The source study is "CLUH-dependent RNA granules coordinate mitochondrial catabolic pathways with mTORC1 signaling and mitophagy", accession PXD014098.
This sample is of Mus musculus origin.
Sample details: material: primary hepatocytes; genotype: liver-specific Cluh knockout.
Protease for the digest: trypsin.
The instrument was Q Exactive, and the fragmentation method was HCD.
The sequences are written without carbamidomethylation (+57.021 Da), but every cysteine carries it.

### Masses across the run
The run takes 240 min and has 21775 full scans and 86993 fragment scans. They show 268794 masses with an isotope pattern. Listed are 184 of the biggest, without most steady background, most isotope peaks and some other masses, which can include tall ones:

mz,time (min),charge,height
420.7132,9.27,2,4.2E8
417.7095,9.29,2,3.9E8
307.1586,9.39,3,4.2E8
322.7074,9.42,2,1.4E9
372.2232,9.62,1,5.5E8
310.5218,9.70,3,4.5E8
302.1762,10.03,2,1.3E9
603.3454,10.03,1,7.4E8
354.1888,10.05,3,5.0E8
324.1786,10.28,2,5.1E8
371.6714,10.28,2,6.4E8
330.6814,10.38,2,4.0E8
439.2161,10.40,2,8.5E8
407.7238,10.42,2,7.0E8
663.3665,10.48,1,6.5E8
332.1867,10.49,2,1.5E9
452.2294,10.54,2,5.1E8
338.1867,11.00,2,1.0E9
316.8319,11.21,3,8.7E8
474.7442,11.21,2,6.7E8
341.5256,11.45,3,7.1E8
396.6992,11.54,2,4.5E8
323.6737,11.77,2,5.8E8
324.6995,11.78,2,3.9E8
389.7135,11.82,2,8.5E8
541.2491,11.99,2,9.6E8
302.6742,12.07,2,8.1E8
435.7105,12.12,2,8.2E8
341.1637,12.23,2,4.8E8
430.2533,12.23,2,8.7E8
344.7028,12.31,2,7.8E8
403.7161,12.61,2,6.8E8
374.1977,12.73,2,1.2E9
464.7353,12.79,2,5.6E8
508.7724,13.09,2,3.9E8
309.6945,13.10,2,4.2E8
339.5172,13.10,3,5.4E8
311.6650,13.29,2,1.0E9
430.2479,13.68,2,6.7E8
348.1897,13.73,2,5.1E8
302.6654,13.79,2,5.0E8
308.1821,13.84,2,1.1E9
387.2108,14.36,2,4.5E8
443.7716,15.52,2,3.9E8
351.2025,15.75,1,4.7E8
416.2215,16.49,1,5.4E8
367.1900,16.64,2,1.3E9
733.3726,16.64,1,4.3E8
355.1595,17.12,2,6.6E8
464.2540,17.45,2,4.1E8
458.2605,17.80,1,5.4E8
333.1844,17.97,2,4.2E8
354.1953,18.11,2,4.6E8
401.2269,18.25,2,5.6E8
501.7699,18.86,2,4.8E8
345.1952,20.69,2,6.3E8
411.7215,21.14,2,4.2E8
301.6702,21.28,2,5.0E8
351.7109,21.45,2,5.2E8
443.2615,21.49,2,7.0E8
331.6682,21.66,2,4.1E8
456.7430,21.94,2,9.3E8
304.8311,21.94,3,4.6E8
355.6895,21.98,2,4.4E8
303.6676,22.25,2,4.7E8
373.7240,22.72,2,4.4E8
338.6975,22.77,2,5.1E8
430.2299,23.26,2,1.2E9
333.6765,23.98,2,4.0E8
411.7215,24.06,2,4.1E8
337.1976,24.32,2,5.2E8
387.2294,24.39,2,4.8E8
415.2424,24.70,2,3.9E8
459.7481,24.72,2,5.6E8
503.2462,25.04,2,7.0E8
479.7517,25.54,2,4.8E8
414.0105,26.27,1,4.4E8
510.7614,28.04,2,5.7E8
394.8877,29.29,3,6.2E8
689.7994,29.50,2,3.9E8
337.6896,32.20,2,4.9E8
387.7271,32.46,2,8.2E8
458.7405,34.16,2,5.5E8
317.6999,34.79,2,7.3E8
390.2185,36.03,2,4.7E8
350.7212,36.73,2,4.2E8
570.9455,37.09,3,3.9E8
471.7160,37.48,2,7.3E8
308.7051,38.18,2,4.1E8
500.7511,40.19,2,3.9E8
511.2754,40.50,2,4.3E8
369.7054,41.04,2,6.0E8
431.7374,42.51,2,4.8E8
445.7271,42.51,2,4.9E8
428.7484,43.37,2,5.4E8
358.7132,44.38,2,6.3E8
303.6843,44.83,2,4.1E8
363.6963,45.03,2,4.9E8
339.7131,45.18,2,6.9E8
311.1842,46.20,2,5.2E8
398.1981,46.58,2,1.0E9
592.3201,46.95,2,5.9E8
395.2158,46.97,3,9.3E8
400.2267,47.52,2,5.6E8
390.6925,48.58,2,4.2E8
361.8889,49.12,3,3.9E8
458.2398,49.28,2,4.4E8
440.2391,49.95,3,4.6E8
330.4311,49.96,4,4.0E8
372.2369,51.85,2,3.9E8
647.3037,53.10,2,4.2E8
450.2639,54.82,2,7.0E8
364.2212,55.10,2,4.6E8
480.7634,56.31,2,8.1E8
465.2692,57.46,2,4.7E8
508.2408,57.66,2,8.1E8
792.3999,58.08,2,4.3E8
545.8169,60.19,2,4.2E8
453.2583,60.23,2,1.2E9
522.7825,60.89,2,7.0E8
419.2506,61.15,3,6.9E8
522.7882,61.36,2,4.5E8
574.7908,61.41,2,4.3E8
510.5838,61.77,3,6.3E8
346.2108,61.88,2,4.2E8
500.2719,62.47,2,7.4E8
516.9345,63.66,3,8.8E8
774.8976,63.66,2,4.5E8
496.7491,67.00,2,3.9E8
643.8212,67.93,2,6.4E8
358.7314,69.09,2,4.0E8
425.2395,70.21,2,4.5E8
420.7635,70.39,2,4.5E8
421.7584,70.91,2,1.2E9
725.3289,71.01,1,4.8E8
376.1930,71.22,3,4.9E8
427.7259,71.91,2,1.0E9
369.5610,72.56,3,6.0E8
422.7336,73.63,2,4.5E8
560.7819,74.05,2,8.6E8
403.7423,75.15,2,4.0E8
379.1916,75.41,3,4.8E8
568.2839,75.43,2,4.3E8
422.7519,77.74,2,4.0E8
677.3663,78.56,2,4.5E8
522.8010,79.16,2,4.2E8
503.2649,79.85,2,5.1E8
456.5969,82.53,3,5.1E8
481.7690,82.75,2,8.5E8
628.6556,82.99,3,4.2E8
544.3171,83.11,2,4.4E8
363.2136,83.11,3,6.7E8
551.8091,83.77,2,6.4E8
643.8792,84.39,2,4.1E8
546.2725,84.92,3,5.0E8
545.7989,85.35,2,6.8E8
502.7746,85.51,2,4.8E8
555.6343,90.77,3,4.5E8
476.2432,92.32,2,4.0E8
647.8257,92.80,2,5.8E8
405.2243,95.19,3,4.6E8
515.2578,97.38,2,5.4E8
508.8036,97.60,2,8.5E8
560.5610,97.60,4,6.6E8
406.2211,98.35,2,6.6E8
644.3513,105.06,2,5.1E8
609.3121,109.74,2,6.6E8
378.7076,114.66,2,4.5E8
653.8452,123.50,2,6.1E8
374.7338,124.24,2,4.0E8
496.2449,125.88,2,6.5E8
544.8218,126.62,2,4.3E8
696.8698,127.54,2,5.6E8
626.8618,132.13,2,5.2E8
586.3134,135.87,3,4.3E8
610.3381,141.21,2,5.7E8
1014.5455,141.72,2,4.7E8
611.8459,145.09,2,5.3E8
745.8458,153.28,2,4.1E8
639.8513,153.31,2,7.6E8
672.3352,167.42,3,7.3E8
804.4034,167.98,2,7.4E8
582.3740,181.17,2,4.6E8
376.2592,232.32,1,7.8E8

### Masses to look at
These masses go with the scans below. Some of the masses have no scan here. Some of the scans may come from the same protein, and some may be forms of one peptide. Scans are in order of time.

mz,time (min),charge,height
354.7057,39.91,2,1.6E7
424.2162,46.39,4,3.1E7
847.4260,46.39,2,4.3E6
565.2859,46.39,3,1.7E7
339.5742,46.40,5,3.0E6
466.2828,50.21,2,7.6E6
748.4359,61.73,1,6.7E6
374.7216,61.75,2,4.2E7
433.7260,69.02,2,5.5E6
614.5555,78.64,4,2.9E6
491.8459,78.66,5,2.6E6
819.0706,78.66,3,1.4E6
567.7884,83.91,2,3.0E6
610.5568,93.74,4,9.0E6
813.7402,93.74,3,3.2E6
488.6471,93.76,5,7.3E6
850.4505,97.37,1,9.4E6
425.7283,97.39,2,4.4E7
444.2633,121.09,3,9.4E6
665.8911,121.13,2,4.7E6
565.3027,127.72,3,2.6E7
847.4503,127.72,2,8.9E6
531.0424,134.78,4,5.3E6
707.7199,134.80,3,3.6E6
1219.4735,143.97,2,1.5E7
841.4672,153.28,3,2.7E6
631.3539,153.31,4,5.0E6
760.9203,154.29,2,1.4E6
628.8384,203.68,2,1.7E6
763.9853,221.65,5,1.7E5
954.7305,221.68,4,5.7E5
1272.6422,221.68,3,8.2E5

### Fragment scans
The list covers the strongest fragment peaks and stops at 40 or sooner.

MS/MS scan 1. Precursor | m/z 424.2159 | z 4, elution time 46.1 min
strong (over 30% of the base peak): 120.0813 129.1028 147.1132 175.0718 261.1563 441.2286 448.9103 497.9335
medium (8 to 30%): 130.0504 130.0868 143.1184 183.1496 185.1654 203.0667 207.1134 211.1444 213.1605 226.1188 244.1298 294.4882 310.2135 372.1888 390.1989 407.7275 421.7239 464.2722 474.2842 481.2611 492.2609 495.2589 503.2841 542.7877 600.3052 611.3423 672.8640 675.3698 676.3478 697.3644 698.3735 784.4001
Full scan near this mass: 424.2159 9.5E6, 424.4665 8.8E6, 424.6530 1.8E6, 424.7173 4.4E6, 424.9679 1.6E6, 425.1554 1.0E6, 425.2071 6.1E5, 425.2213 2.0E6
Peak annotations: 147.1132 = y1 | 261.1563 = y2 | 390.1989 = y3 | 503.2841 = y4 | 697.3644 = y6 | 784.4001 = y7 | 441.2286 = y8++ | 294.4882 = y8+++ | 672.8640 = y12++ | 448.9103 = y12+++ | 497.9335 = y13+++ | 203.0667 = b2 | 676.3478 = b6 | 129.1028 = y1-H2O | 130.0868 = y1-NH3 | 244.1298 = y2-NH3 | 372.1888 = y3-H2O | 175.0718 = a2 | 464.2722 = int. GIRH | 474.2842 = int. FGIR | 492.2609 = int. PSGHL | 120.0813 = imm(F)
Suggested sequence: DSFGIRHPSGHLENK
Posterior probability: 99%
Could also be: none close
Protein: Alpha-aminoadipic semialdehyde synthase, mitochondrial (Aass, Q99K67)

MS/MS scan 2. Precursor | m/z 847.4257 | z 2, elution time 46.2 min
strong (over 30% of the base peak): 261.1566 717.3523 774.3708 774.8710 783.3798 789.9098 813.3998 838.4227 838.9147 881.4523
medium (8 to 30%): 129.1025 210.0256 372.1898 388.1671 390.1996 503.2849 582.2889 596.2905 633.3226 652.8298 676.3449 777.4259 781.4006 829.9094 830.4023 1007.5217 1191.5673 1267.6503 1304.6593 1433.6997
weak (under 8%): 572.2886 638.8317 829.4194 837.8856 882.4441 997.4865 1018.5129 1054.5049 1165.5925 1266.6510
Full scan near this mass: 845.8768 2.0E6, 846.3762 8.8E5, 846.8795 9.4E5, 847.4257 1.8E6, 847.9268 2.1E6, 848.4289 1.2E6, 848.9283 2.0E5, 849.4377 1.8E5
Same neutral mass as scan 1, in a different charge state and at about the same time. The peaks in common include scan 1's b6, y2, y3 and y4.
Peak annotations: 261.1566 = y2 | 390.1996 = y3 | 503.2849 = y4 | 881.4523 = y8 | 1018.5129 = y9 | 789.9098 = y14++ | 676.3449 = b6 | 813.3998 = b7 | 997.4865 = b9 | 1054.5049 = b10 | 1191.5673 = b11 | 596.2905 = b11++ | 1304.6593 = b12 | 652.8298 = b12++ | 1433.6997 = b13 | 717.3523 = b13++ | 774.3708 = b14++ | 129.1025 = y1-H2O | 372.1898 = y3-H2O | 781.4006 = y14-NH3++ | 838.4227 = p-H2O++ | 838.9147 = p-NH3++ | 774.8710 = b14++ M+1
Suggested sequence: DSFGIRHPSGHLENK
Posterior probability: 95%
Could also be: none close
Protein: Alpha-aminoadipic semialdehyde synthase, mitochondrial (Aass, Q99K67)

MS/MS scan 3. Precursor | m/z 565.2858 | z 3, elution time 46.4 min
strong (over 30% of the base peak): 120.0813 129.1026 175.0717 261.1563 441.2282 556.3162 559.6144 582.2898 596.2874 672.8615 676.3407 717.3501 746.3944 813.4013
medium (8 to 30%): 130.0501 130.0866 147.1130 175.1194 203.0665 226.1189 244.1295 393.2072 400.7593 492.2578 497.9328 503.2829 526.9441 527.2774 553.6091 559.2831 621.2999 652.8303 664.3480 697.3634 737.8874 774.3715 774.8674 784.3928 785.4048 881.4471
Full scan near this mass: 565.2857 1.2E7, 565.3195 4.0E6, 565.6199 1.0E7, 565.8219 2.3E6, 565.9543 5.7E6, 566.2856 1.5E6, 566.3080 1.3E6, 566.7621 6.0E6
Same neutral mass as scan 1, in a different charge state and at about the same time. The peaks in common include scan 1's y1, y2, y4, y6, y7, y8++, y12++ and y13+++.
Peak annotations: 147.1130 = y1 | 261.1563 = y2 | 503.2829 = y4 | 697.3634 = y6 | 784.3928 = y7 | 881.4471 = y8 | 441.2282 = y8++ | 672.8615 = y12++ | 746.3944 = y13++ | 497.9328 = y13+++ | 526.9441 = y14+++ | 203.0665 = b2 | 676.3407 = b6 | 813.4013 = b7 | 596.2874 = b11++ | 652.8303 = b12++ | 717.3501 = b13++ | 774.3715 = b14++ | 129.1026 = y1-H2O | 130.0866 = y1-NH3 | 244.1295 = y2-NH3 | 664.3480 = y12-NH3++ | 737.8874 = y13-NH3++ | 175.0717 = a2 | 785.4048 = a7 | 559.2831 = p-H2O+++ | 559.6144 = p-NH3+++ | 492.2578 = int. PSGHL | 621.2999 = int. PSGHLE | 120.0813 = imm(F) | 527.2774 = y14+++ M+1 | 774.8674 = b14++ M+1
Suggested sequence: DSFGIRHPSGHLENK
Posterior probability: 99%
Could also be: none close
Protein: Alpha-aminoadipic semialdehyde synthase, mitochondrial (Aass, Q99K67)

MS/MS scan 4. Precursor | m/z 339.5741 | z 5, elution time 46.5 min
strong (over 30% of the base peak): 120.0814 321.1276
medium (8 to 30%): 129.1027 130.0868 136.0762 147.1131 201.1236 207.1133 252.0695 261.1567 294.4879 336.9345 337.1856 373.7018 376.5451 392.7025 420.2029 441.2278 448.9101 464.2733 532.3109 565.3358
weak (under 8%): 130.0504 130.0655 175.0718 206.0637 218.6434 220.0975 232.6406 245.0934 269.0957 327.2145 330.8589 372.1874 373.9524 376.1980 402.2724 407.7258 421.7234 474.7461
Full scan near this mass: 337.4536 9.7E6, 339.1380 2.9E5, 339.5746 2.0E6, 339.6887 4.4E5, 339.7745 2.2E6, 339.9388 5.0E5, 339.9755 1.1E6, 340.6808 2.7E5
The same neutral mass as scan 1, in a different charge state and at about the same time. The peaks in common include that scan's y1, y2, y8++, y8+++ and y12+++.
Peak annotations: 147.1131 = y1 | 261.1567 = y2 | 392.7025 = y7++ | 441.2278 = y8++ | 294.4879 = y8+++ | 448.9101 = y12+++ | 129.1027 = y1-H2O | 130.0868 = y1-NH3 | 372.1874 = y3-H2O | 175.0718 = a2 | 327.2145 = int. GIR | 464.2733 = int. GIRH | 120.0814 = imm(F)
Suggested sequence: DSFGIRHPSGHLENK
Posterior probability: 90%
Could also be: none close
Protein: Alpha-aminoadipic semialdehyde synthase, mitochondrial (Aass, Q99K67)

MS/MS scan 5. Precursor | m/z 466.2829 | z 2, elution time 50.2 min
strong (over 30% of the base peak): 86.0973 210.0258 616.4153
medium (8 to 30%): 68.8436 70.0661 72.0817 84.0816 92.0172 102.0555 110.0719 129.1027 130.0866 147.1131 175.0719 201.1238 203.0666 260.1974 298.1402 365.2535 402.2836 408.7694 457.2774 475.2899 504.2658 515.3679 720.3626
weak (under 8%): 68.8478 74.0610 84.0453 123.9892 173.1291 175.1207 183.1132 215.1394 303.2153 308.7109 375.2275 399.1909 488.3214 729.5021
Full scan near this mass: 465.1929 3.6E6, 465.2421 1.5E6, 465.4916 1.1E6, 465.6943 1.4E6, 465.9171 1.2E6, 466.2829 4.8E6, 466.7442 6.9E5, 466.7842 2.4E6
Peak annotations: 147.1131 = y1 | 303.2153 = y2 | 402.2836 = y3 | 515.3679 = y4 | 616.4153 = y5 | 308.7109 = y5++ | 729.5021 = y6 | 365.2535 = y6++ | 408.7694 = y7++ | 203.0666 = b2 | 129.1027 = y1-H2O | 130.0866 = y1-NH3 | 298.1402 = b3-H2O | 399.1909 = b4-H2O | 175.0719 = a2 | 457.2774 = p-H2O++ | 173.1291 = int. SL-CO | 183.1132 = int. SL-H2O | 201.1238 = int. SL | 215.1394 = int. LT | 72.0817 = imm(V) | 74.0610 = imm(T) | 84.0816 = imm(K-NH3) | 86.0973 = imm(L/I)
Suggested sequence: DSLTLVRK
Posterior probability: 99%
Could also be: none close
Protein: Tissue factor (F3, P20352)

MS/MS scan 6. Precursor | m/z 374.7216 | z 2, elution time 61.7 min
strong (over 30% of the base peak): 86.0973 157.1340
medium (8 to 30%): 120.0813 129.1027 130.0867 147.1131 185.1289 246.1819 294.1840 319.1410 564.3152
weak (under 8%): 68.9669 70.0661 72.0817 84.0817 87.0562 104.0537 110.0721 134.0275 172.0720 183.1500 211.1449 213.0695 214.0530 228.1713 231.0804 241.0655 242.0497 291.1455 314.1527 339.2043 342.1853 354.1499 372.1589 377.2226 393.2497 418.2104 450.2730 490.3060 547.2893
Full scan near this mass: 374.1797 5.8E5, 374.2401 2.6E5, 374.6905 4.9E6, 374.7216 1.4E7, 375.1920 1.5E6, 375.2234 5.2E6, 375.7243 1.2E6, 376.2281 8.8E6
Peak annotations: 147.1131 = y1 | 246.1819 = y2 | 393.2497 = y3 | 450.2730 = y4 | 564.3152 = y5 | 339.2043 = y6++ | 185.1289 = b2 | 129.1027 = y1-H2O | 130.0867 = y1-NH3 | 228.1713 = y2-H2O | 547.2893 = y5-NH3 | 157.1340 = a2 | 172.0720 = int. NG | 319.1410 = int. NGF | 418.2104 = int. NGFV | 72.0817 = imm(V) | 84.0817 = imm(K-NH3) | 86.0973 = imm(L/I) | 87.0562 = imm(N) | 120.0813 = imm(F)
Suggested sequence: ALNGFVK
Posterior probability: 99%
Could also be: none close
Protein: Alpha-aminoadipic semialdehyde synthase, mitochondrial (Aass, Q99K67)

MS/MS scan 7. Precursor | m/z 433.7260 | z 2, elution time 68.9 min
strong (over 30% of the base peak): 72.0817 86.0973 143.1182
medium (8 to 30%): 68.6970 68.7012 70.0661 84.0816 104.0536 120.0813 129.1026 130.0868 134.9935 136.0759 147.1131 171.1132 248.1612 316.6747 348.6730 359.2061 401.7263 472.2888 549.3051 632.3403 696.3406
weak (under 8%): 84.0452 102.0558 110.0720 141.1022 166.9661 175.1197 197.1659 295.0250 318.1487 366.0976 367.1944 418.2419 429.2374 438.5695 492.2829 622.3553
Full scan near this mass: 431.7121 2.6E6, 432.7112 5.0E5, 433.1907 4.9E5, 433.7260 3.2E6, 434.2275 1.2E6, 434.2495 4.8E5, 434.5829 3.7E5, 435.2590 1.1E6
Peak annotations: 147.1131 = y1 | 248.1612 = y2 | 492.2829 = y4 | 549.3051 = y5 | 696.3406 = y6 | 348.6730 = y6++ | 171.1132 = b2 | 318.1487 = b3 | 129.1026 = y1-H2O | 130.0868 = y1-NH3 | 632.3403 = y6-CH4SO | 316.6747 = y6-CH4SO++ | 143.1182 = a2 | 401.7263 = p-CH4SO++ | 70.0661 = imm(P) | 84.0816 = imm(K-NH3) | 86.0973 = imm(L/I) | 104.0536 = imm(M) | 120.0813 = imm(F)
Suggested sequence: GLM[Oxidation]GPFTK
Posterior probability: 99%
Could also be: none close
Protein: Alpha-aminoadipic semialdehyde synthase, mitochondrial (Aass, Q99K67)

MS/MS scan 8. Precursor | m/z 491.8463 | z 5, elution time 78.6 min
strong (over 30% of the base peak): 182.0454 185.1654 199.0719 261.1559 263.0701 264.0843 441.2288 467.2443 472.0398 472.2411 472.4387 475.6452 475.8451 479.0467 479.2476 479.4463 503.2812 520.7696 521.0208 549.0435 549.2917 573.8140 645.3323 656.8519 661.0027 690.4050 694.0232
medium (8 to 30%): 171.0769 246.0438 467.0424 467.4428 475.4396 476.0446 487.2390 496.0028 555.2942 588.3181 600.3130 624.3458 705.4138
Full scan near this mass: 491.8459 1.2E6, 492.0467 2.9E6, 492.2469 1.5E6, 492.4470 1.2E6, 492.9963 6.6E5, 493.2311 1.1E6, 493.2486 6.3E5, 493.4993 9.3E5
Compared with scan 3, the neutral mass is about 761.36 Da heavier. Shared peaks include scan 3's y2, y4 and y8++.
Peak annotations: 261.1559 = y2 | 503.2812 = y4 | 441.2288 = y8++ | 661.0027 = y17+++ | 694.0232 = y18+++ | 263.0701 = b2 | 199.0719 = b2-CH4SO | 479.0467 = p-CH4SO^5 | 479.2476 = p-CH4SO^5 M+1 | 479.4463 = p-CH4SO^5 M+2
Suggested sequence: DM[Oxidation]IVMRDSFGIRHPSGHLENK
Posterior probability: 90%
Could also be: none close
Protein: Alpha-aminoadipic semialdehyde synthase, mitochondrial (Aass, Q99K67)

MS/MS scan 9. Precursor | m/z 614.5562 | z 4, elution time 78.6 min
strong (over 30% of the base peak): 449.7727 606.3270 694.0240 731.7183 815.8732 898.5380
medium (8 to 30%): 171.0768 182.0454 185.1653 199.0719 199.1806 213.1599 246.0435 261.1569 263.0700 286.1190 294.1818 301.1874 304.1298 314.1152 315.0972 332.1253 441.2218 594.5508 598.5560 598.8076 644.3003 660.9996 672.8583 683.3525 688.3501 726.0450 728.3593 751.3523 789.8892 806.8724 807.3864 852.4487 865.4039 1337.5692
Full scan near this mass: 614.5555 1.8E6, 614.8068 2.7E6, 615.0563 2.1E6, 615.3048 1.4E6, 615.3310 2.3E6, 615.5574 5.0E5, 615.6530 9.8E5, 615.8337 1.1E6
The same neutral mass as scan 8, at another charge and at about the same time. Recurring here: scan 8's b2, y2, y17+++ and y18+++.
Peak annotations: 261.1569 = y2 | 672.8583 = y12++ | 660.9996 = y17+++ | 694.0240 = y18+++ | 731.7183 = y19+++ | 263.0700 = b2 | 199.0719 = b2-CH4SO | 598.5560 = p-CH4SO++++ | 598.8076 = p-CH4SO++++ M+1
Suggested sequence: DM[Oxidation]IVMRDSFGIRHPSGHLENK
Posterior probability: 90%
Could also be: none close
Protein: Alpha-aminoadipic semialdehyde synthase, mitochondrial (Aass, Q99K67)

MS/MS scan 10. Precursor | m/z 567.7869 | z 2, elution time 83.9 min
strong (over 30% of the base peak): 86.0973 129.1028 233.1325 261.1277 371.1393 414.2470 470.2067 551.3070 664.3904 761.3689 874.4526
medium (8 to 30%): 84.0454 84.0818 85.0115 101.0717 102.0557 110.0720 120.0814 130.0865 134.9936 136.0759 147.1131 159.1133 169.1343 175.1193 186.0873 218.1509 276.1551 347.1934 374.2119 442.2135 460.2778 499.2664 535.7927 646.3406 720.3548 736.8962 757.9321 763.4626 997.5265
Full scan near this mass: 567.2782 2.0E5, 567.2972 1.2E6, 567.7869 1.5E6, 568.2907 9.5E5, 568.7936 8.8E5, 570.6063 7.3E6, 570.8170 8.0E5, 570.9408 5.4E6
Peak annotations: 147.1131 = y1 | 218.1509 = y2 | 347.1934 = y3 | 460.2778 = y4 | 646.3406 = y6 | 761.3689 = y7 | 874.4526 = y8 | 261.1277 = b2 | 374.2119 = b3 | 129.1028 = y1-H2O | 130.0865 = y1-NH3 | 233.1325 = a2 | 535.7927 = p-CH4SO++ | 84.0454 = imm(E-H2O) | 84.0818 = imm(K-NH3) | 86.0973 = imm(L/I) | 102.0557 = imm(E)
Suggested sequence: M[Oxidation]LLDGEIEAK
Posterior probability: 90%
Could also be: none close
Protein: Alpha-aminoadipic semialdehyde synthase, mitochondrial (Aass, Q99K67)

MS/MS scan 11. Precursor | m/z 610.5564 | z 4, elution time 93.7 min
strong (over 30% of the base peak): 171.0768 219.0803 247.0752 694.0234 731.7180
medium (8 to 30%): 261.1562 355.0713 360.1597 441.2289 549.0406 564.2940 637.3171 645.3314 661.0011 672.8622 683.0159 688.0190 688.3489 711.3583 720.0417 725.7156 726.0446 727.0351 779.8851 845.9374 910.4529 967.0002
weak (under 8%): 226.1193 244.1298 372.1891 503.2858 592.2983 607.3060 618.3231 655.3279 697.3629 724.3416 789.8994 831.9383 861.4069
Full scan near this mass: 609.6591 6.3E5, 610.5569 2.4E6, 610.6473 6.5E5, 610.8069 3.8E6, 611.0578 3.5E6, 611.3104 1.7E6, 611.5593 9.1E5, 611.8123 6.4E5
Against scan 8, the neutral mass is about 16.00 Da lighter. Recurring here: that scan's y2, y4, y8++, y17+++ and y18+++. Moved by the same mass: scan 8's b2 to 247.0752.
Peak annotations: 261.1562 = y2 | 503.2858 = y4 | 697.3629 = y6 | 441.2289 = y8++ | 672.8622 = y12++ | 661.0011 = y17+++ | 694.0234 = y18+++ | 731.7180 = y19+++ | 549.0406 = y19++++ | 247.0752 = b2 | 360.1597 = b3 | 711.3583 = b12++ | 779.8851 = b13++ | 244.1298 = y2-NH3 | 372.1891 = y3-H2O | 219.0803 = a2
Suggested sequence: DMIVMRDSFGIRHPSGHLENK
Posterior probability: 99%
Could also be: none close
Protein: Alpha-aminoadipic semialdehyde synthase, mitochondrial (Aass, Q99K67)

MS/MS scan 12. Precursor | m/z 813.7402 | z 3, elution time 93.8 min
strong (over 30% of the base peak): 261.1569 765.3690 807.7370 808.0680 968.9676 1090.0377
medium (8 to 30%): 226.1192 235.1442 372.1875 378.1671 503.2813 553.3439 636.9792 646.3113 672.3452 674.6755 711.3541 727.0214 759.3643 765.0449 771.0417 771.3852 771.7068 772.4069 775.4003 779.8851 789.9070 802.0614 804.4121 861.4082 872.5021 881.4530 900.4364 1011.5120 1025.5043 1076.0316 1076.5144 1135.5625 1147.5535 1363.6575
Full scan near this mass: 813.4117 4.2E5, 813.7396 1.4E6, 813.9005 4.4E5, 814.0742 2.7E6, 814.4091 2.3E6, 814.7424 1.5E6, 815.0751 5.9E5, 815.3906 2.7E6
The same neutral mass as scan 11, in a different charge state and at about the same time. Recurring here: that scan's b12++, b13++, y2 and y4.
Peak annotations: 261.1569 = y2 | 503.2813 = y4 | 881.4530 = y8 | 789.9070 = y14++ | 775.4003 = y20+++ | 861.4082 = b7 | 711.3541 = b12++ | 779.8851 = b13++ | 900.4364 = b16++ | 968.9676 = b17++ | 1025.5043 = b18++ | 1090.0377 = b19++ | 372.1875 = y3-H2O | 771.3852 = b13-NH3++ | 807.7370 = p-H2O+++ | 808.0680 = p-NH3+++
Suggested sequence: DMIVMRDSFGIRHPSGHLENK
Posterior probability: 90%
Could also be: none close
Protein: Alpha-aminoadipic semialdehyde synthase, mitochondrial (Aass, Q99K67)

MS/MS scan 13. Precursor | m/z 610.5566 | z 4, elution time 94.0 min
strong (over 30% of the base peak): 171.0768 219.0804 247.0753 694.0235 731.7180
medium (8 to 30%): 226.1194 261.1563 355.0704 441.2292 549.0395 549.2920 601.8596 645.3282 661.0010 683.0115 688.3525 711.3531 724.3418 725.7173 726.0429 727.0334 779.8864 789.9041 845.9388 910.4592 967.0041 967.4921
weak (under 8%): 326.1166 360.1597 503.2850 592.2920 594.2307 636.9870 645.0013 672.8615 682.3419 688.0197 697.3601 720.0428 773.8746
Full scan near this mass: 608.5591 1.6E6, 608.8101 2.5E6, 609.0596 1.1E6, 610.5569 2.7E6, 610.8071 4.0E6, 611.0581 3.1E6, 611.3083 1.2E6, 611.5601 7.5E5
The same precursor as scan 11 and at about the same time. Recurring here: that scan's y4, y6, y8++, y12++, y17+++, y18+++, y19+++ and y19++++.
Peak annotations: 261.1563 = y2 | 503.2850 = y4 | 697.3601 = y6 | 441.2292 = y8++ | 672.8615 = y12++ | 661.0010 = y17+++ | 694.0235 = y18+++ | 731.7180 = y19+++ | 549.0395 = y19++++ | 247.0753 = b2 | 360.1597 = b3 | 711.3531 = b12++ | 779.8864 = b13++ | 219.0804 = a2 | 549.2920 = y19++++ M+1
Suggested sequence: DMIVMRDSFGIRHPSGHLENK
Posterior probability: 99%
Could also be: none close
Protein: Alpha-aminoadipic semialdehyde synthase, mitochondrial (Aass, Q99K67)

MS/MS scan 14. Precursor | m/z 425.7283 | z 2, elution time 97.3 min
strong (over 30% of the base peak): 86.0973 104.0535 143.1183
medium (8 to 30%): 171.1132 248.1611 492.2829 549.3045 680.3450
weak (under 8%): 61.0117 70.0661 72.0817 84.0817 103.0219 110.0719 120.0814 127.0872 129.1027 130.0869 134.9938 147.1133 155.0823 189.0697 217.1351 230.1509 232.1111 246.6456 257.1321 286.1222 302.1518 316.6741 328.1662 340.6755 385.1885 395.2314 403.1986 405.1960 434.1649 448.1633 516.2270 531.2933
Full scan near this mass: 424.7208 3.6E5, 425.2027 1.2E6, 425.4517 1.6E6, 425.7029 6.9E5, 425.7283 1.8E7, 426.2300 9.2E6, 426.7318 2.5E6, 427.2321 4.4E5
Relative to scan 7, the neutral mass is about 16.00 Da lighter. Shared peaks include scan 7's b2, y1, y2, y4 and y5. Moved by the same mass, divided by the ion's charge: scan 7's b3 to 302.1518, y6 to 680.3450, y6++ to 340.6755.
Peak annotations: 147.1133 = y1 | 248.1611 = y2 | 395.2314 = y3 | 492.2829 = y4 | 246.6456 = y4++ | 549.3045 = y5 | 680.3450 = y6 | 340.6755 = y6++ | 171.1132 = b2 | 302.1518 = b3 | 129.1027 = y1-H2O | 130.0869 = y1-NH3 | 230.1509 = y2-H2O | 531.2933 = y5-H2O | 143.1183 = a2 | 127.0872 = int. GP-CO | 155.0823 = int. GP | 189.0697 = int. MG | 286.1222 = int. MGP | 403.1986 = int. GPFT | 70.0661 = imm(P) | 84.0817 = imm(K-NH3) | 86.0973 = imm(L/I) | 104.0535 = imm(M) | 120.0814 = imm(F)
Suggested sequence: GLMGPFTK
Posterior probability: 99%
Could also be: none close
Protein: Alpha-aminoadipic semialdehyde synthase, mitochondrial (Aass, Q99K67)

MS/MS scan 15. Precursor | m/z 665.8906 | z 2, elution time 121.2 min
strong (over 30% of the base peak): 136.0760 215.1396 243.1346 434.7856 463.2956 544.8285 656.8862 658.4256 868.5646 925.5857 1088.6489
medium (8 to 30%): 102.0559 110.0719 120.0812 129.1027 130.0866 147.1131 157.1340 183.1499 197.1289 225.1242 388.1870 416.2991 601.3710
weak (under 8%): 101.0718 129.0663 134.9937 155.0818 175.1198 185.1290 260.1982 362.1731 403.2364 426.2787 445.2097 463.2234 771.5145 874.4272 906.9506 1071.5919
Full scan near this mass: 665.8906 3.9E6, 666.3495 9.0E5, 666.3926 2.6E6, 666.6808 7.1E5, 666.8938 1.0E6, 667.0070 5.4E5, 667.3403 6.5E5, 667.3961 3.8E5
Peak annotations: 147.1131 = y1 | 260.1982 = y2 | 416.2991 = y3 | 658.4256 = y5 | 771.5145 = y6 | 868.5646 = y7 | 434.7856 = y7++ | 925.5857 = y8 | 463.2956 = y8++ | 1088.6489 = y9 | 544.8285 = y9++ | 601.3710 = y10++ | 243.1346 = b2 | 463.2234 = b4 | 1071.5919 = b9 | 129.1027 = y1-H2O | 130.0866 = y1-NH3 | 225.1242 = b2-H2O | 388.1870 = b3-H2O | 445.2097 = b4-H2O | 102.0559 = a1 | 215.1396 = a2 | 656.8862 = p-H2O++ | 155.0818 = int. GP | 136.0760 = imm(Y)
Suggested sequence: EIYGPILERIK
Posterior probability: 99%
Could also be: none close
Protein: Alpha-aminoadipic semialdehyde synthase, mitochondrial (Aass, Q99K67)

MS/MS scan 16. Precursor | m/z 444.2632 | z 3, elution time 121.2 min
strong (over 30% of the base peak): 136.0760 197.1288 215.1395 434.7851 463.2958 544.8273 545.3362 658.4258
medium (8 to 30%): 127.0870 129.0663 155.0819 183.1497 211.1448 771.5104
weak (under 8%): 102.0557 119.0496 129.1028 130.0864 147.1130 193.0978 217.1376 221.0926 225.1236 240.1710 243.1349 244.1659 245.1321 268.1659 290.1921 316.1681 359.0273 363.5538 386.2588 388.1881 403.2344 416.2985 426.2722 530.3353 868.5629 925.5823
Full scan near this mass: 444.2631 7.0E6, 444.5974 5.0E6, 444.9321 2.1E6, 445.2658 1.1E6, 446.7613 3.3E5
The same neutral mass as scan 15, at another charge and at about the same time. The peaks in common include that scan's y3, y5, y6, y7, y7++, y8, y8++ and y9++.
Peak annotations: 147.1130 = y1 | 416.2985 = y3 | 545.3362 = y4 | 658.4258 = y5 | 771.5104 = y6 | 386.2588 = y6++ | 868.5629 = y7 | 434.7851 = y7++ | 925.5823 = y8 | 463.2958 = y8++ | 544.8273 = y9++ | 363.5538 = y9+++ | 243.1349 = b2 | 129.1028 = y1-H2O | 130.0864 = y1-NH3 | 426.2722 = y7-NH3++ | 225.1236 = b2-H2O | 388.1881 = b3-H2O | 102.0557 = a1 | 215.1395 = a2 | 127.0870 = int. GP-CO | 155.0819 = int. GP | 183.1497 = int. PI-CO | 193.0978 = int. YG-CO | 211.1448 = int. PI | 221.0926 = int. YG | 268.1659 = int. GPI | 136.0760 = imm(Y)
Suggested sequence: EIYGPILERIK
Posterior probability: 99%
Could also be: none close
Protein: Alpha-aminoadipic semialdehyde synthase, mitochondrial (Aass, Q99K67)

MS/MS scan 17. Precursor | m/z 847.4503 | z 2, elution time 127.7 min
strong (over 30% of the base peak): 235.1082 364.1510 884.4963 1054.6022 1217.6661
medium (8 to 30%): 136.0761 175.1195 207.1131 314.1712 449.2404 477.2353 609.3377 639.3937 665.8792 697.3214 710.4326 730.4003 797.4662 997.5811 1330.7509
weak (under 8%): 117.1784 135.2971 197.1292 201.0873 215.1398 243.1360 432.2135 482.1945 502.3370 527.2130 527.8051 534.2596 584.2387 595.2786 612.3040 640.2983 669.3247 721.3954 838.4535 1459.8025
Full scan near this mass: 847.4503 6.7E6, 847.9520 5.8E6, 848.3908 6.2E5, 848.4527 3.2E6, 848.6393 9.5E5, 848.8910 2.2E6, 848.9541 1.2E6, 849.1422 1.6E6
Peak annotations: 175.1195 = y1 | 502.3370 = y4 | 639.3937 = y5 | 710.4326 = y6 | 797.4662 = y7 | 884.4963 = y8 | 997.5811 = y9 | 1054.6022 = y10 | 527.8051 = y10++ | 1217.6661 = y11 | 609.3377 = y11++ | 1330.7509 = y12 | 665.8792 = y12++ | 1459.8025 = y13 | 730.4003 = y13++ | 235.1082 = b2 | 364.1510 = b3 | 477.2353 = b4 | 640.2983 = b5 | 697.3214 = b6 | 721.3954 = y13-H2O++ | 207.1131 = a2 | 449.2404 = a4 | 612.3040 = a5 | 669.3247 = a6 | 838.4535 = p-H2O++ | 197.1292 = int. TL-H2O | 201.0873 = int. AE | 215.1398 = int. TL | 243.1360 = int. EI | 314.1712 = int. AEI | 136.0761 = imm(Y)
Suggested sequence: YAEIYGISSAHTLLR
Posterior probability: 99%
Could also be: none close
Protein: Alpha-aminoadipic semialdehyde synthase, mitochondrial (Aass, Q99K67)

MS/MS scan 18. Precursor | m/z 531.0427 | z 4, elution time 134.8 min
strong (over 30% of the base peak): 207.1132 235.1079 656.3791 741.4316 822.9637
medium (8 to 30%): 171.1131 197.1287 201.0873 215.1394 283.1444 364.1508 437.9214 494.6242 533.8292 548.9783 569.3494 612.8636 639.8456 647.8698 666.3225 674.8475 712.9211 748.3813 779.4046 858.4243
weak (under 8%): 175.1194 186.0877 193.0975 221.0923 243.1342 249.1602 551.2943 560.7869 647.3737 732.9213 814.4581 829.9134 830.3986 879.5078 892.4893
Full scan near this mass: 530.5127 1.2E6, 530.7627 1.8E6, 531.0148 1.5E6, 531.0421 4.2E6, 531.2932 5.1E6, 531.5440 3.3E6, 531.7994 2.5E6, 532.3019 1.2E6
Relative to scan 17, this peptide measures about 427.26 Da heavier. The peaks in common include that scan's b2, b3 and y1. Moved by the same mass, divided by the ion's charge: that scan's y10++ to 741.4316 (y14++ here), y11++ to 822.9637 (y15++ here), y12++ to 879.5078 (y16++ here).
Peak annotations: 175.1194 = y1 | 533.8292 = y9++ | 569.3494 = y10++ | 612.8636 = y11++ | 656.3791 = y12++ | 437.9214 = y12+++ | 712.9211 = y13++ | 741.4316 = y14++ | 494.6242 = y14+++ | 822.9637 = y15++ | 548.9783 = y15+++ | 879.5078 = y16++ | 235.1079 = b2 | 364.1508 = b3 | 647.3737 = y12-H2O++ | 647.8698 = y12-NH3++ | 732.9213 = y14-NH3++ | 814.4581 = y15-NH3++ | 207.1132 = a2 | 171.1131 = int. GI | 193.0975 = int. YG-CO | 197.1287 = int. TL-H2O | 201.0873 = int. AE | 215.1394 = int. TL | 221.0923 = int. YG | 243.1342 = int. EI
Suggested sequence: YAEIYGISSAHTLLRGTLR
Posterior probability: 99%
Could also be: none close
Protein: Alpha-aminoadipic semialdehyde synthase, mitochondrial (Aass, Q99K67)

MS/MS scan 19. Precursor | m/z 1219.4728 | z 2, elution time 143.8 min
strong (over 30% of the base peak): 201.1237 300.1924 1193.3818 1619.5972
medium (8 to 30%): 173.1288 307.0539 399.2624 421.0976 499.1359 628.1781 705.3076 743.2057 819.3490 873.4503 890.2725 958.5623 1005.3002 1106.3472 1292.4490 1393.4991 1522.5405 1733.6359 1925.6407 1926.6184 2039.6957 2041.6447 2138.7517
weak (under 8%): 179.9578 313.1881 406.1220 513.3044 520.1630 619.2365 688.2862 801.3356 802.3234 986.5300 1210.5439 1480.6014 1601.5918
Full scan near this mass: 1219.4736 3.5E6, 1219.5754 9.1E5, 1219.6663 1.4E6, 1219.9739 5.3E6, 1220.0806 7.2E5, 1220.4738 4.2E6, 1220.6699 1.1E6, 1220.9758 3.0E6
Peak annotations: no ion series assigned
Suggested sequence: unidentified

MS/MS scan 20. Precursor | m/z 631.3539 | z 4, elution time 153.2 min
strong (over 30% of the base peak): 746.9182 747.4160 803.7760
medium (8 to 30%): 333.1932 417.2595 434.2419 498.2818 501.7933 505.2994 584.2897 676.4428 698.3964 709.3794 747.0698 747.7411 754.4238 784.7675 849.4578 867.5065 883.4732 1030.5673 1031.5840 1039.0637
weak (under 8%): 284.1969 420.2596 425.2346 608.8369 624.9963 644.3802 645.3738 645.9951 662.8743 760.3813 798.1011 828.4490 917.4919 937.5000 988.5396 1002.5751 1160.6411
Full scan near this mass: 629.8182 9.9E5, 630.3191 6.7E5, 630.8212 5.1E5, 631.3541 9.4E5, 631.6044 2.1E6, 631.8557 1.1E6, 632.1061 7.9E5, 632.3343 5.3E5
Peak annotations: 333.1932 = y2 | 434.2419 = y3 | 644.3802 = y5 | 662.8743 = y11++ | 698.3964 = y12++ | 746.9182 = y13++ | 498.2818 = y13+++ | 828.4490 = y14++ | 709.3794 = y18+++ | 747.0698 = y19+++ | 784.7675 = y20+++ | 803.7760 = y21+++ | 284.1969 = b3 | 867.5065 = b8 | 1030.5673 = b9 | 988.5396 = b18++ | 1002.5751 = a9 | 747.4160 = y13++ M+1
Suggested sequence: LGLINREAYPALRPEANPLTWK
Posterior probability: 99%
Could also be: none close
Protein: Alpha-aminoadipic semialdehyde synthase, mitochondrial (Aass, Q99K67)

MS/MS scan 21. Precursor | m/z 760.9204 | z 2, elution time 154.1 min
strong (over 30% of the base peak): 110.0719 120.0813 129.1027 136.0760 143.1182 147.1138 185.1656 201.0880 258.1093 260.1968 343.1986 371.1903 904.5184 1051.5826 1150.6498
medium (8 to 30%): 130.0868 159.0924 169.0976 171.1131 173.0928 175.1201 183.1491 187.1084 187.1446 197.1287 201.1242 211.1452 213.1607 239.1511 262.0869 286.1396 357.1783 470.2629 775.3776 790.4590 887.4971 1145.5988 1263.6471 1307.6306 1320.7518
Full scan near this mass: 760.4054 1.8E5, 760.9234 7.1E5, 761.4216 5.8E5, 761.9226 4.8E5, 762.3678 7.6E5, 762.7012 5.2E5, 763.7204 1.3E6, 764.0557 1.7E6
Peak annotations: 260.1968 = y2 | 790.4590 = y7 | 904.5184 = y8 | 1051.5826 = y9 | 1150.6498 = y10 | 1320.7518 = y12 | 201.0880 = b2 | 258.1093 = b3 | 371.1903 = b4 | 470.2629 = b5 | 887.4971 = y8-NH3 | 173.0928 = a2 | 343.1986 = a4 | 143.1182 = int. GI-CO | 171.1131 = int. GI | 185.1656 = int. IV-CO | 213.1607 = int. IV | 120.0813 = imm(F)
Suggested sequence: AEGIVFNTQSTIKL
Posterior probability: 99%
Could also be: none close
Protein: Alpha-aminoadipic semialdehyde synthase, mitochondrial (Aass, Q99K67)

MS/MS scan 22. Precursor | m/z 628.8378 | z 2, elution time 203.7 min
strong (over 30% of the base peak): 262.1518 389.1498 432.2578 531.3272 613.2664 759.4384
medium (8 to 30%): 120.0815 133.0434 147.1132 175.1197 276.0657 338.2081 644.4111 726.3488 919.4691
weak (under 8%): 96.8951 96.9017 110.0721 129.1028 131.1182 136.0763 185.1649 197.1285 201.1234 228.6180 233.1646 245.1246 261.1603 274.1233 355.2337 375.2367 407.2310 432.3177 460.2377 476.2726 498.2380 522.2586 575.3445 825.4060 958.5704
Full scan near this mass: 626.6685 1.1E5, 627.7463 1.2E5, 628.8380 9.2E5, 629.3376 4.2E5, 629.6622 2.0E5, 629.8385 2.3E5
Peak annotations: 175.1197 = y1 | 262.1518 = y2 | 375.2367 = y3 | 432.2578 = y4 | 531.3272 = y5 | 644.4111 = y6 | 759.4384 = y7 | 919.4691 = y8 | 460.2377 = y8++ | 338.2081 = b3 | 498.2380 = b4 | 613.2664 = b5 | 726.3488 = b6 | 245.1246 = y2-NH3 | 197.1285 = a2 | 201.1234 = int. IS | 274.1233 = int. LC | 276.0657 = int. CD | 389.1498 = int. LCD | 133.0434 = imm(C(cam))
Suggested sequence: [Gln->pyro-Glu]-QLLCDLVGISR
Posterior probability: 99%
Could also be: none close
Protein: Alpha-aminoadipic semialdehyde synthase, mitochondrial (Aass, Q99K67)

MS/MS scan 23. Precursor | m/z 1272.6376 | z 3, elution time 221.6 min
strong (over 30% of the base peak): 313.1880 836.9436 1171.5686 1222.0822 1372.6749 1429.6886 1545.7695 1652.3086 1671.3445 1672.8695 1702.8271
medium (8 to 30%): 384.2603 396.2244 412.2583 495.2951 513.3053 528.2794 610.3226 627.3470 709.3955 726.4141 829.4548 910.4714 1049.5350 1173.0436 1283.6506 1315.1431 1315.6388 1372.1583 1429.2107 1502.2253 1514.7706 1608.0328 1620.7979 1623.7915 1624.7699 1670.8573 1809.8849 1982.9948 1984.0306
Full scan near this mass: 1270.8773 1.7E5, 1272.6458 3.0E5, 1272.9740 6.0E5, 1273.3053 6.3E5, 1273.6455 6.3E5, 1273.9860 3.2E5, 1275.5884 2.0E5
Peak annotations: 829.4548 = y7 | 1049.5350 = y9 | 1672.8695 = y15 | 836.9436 = y15++ | 910.4714 = y16++ | 1982.9948 = y17 | 1171.5686 = y20++ | 1222.0822 = y21++ | 1315.1431 = y23++ | 1372.1583 = y24++ | 1502.2253 = y26++ | 1545.7695 = y27++ | 1623.7915 = y29++ | 1652.3086 = y30++ | 1702.8271 = y31++ | 313.1880 = b3 | 412.2583 = b4 | 513.3053 = b5 | 627.3470 = b7 | 726.4141 = b8 | 495.2951 = b5-H2O | 610.3226 = b7-NH3 | 709.3955 = b8-NH3 | 384.2603 = a4 | 1315.6388 = y23++ M+1
Suggested sequence: VVNVTGGVSFLNSVTPM[Oxidation]DYFPGLNLEGYPNRDSIK
Posterior probability: 90%
Could also be: none close
Protein: Alpha-aminoadipic semialdehyde synthase, mitochondrial (Aass, Q99K67)

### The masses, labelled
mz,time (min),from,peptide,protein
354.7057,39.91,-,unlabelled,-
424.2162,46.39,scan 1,DSFGIRHPSGHLENK,Aass
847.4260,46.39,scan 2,DSFGIRHPSGHLENK,Aass
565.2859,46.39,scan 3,DSFGIRHPSGHLENK,Aass
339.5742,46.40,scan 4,DSFGIRHPSGHLENK,Aass
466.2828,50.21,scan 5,DSLTLVRK,F3
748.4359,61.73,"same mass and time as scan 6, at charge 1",ALNGFVK,Aass
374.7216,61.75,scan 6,ALNGFVK,Aass
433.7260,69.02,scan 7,GLM[Oxidation]GPFTK,Aass
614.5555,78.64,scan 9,DM[Oxidation]IVMRDSFGIRHPSGHLENK,Aass
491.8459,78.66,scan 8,DM[Oxidation]IVMRDSFGIRHPSGHLENK,Aass
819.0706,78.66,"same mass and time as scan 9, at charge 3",DM[Oxidation]IVMRDSFGIRHPSGHLENK,Aass
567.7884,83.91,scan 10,M[Oxidation]LLDGEIEAK,Aass
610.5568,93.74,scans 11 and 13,DMIVMRDSFGIRHPSGHLENK,Aass
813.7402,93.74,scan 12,DMIVMRDSFGIRHPSGHLENK,Aass
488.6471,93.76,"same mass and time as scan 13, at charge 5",DMIVMRDSFGIRHPSGHLENK,Aass
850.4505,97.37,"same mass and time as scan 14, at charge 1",GLMGPFTK,Aass
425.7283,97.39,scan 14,GLMGPFTK,Aass
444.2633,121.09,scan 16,EIYGPILERIK,Aass
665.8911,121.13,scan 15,EIYGPILERIK,Aass
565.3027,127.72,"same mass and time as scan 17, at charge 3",YAEIYGISSAHTLLR,Aass
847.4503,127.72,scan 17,YAEIYGISSAHTLLR,Aass
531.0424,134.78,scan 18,YAEIYGISSAHTLLRGTLR,Aass
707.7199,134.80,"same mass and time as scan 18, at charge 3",YAEIYGISSAHTLLRGTLR,Aass
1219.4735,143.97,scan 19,unlabelled,-
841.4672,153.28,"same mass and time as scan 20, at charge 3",LGLINREAYPALRPEANPLTWK,Aass
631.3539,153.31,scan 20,LGLINREAYPALRPEANPLTWK,Aass
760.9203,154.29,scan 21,AEGIVFNTQSTIKL,Aass
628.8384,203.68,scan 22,[Gln->pyro-Glu]-QLLCDLVGISR,Aass
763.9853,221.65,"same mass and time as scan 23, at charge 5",VVNVTGGVSFLNSVTPM[Oxidation]DYFPGLNLEGYPNRDSIK,Aass
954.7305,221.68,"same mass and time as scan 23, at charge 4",VVNVTGGVSFLNSVTPM[Oxidation]DYFPGLNLEGYPNRDSIK,Aass
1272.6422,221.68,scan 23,VVNVTGGVSFLNSVTPM[Oxidation]DYFPGLNLEGYPNRDSIK,Aass

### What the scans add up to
- Scans 1, 2, 3, 4, 6, 7, 8, 9, 10, 11, 12, 13, 14, 15, 16, 17, 18, 20, 21, 22 and 23: 12 peptides of Alpha-aminoadipic semialdehyde synthase, mitochondrial (Aass, Q99K67). These scans cover residues 673-726, 733-772, 834-854 and 884-926 of its 926 residues.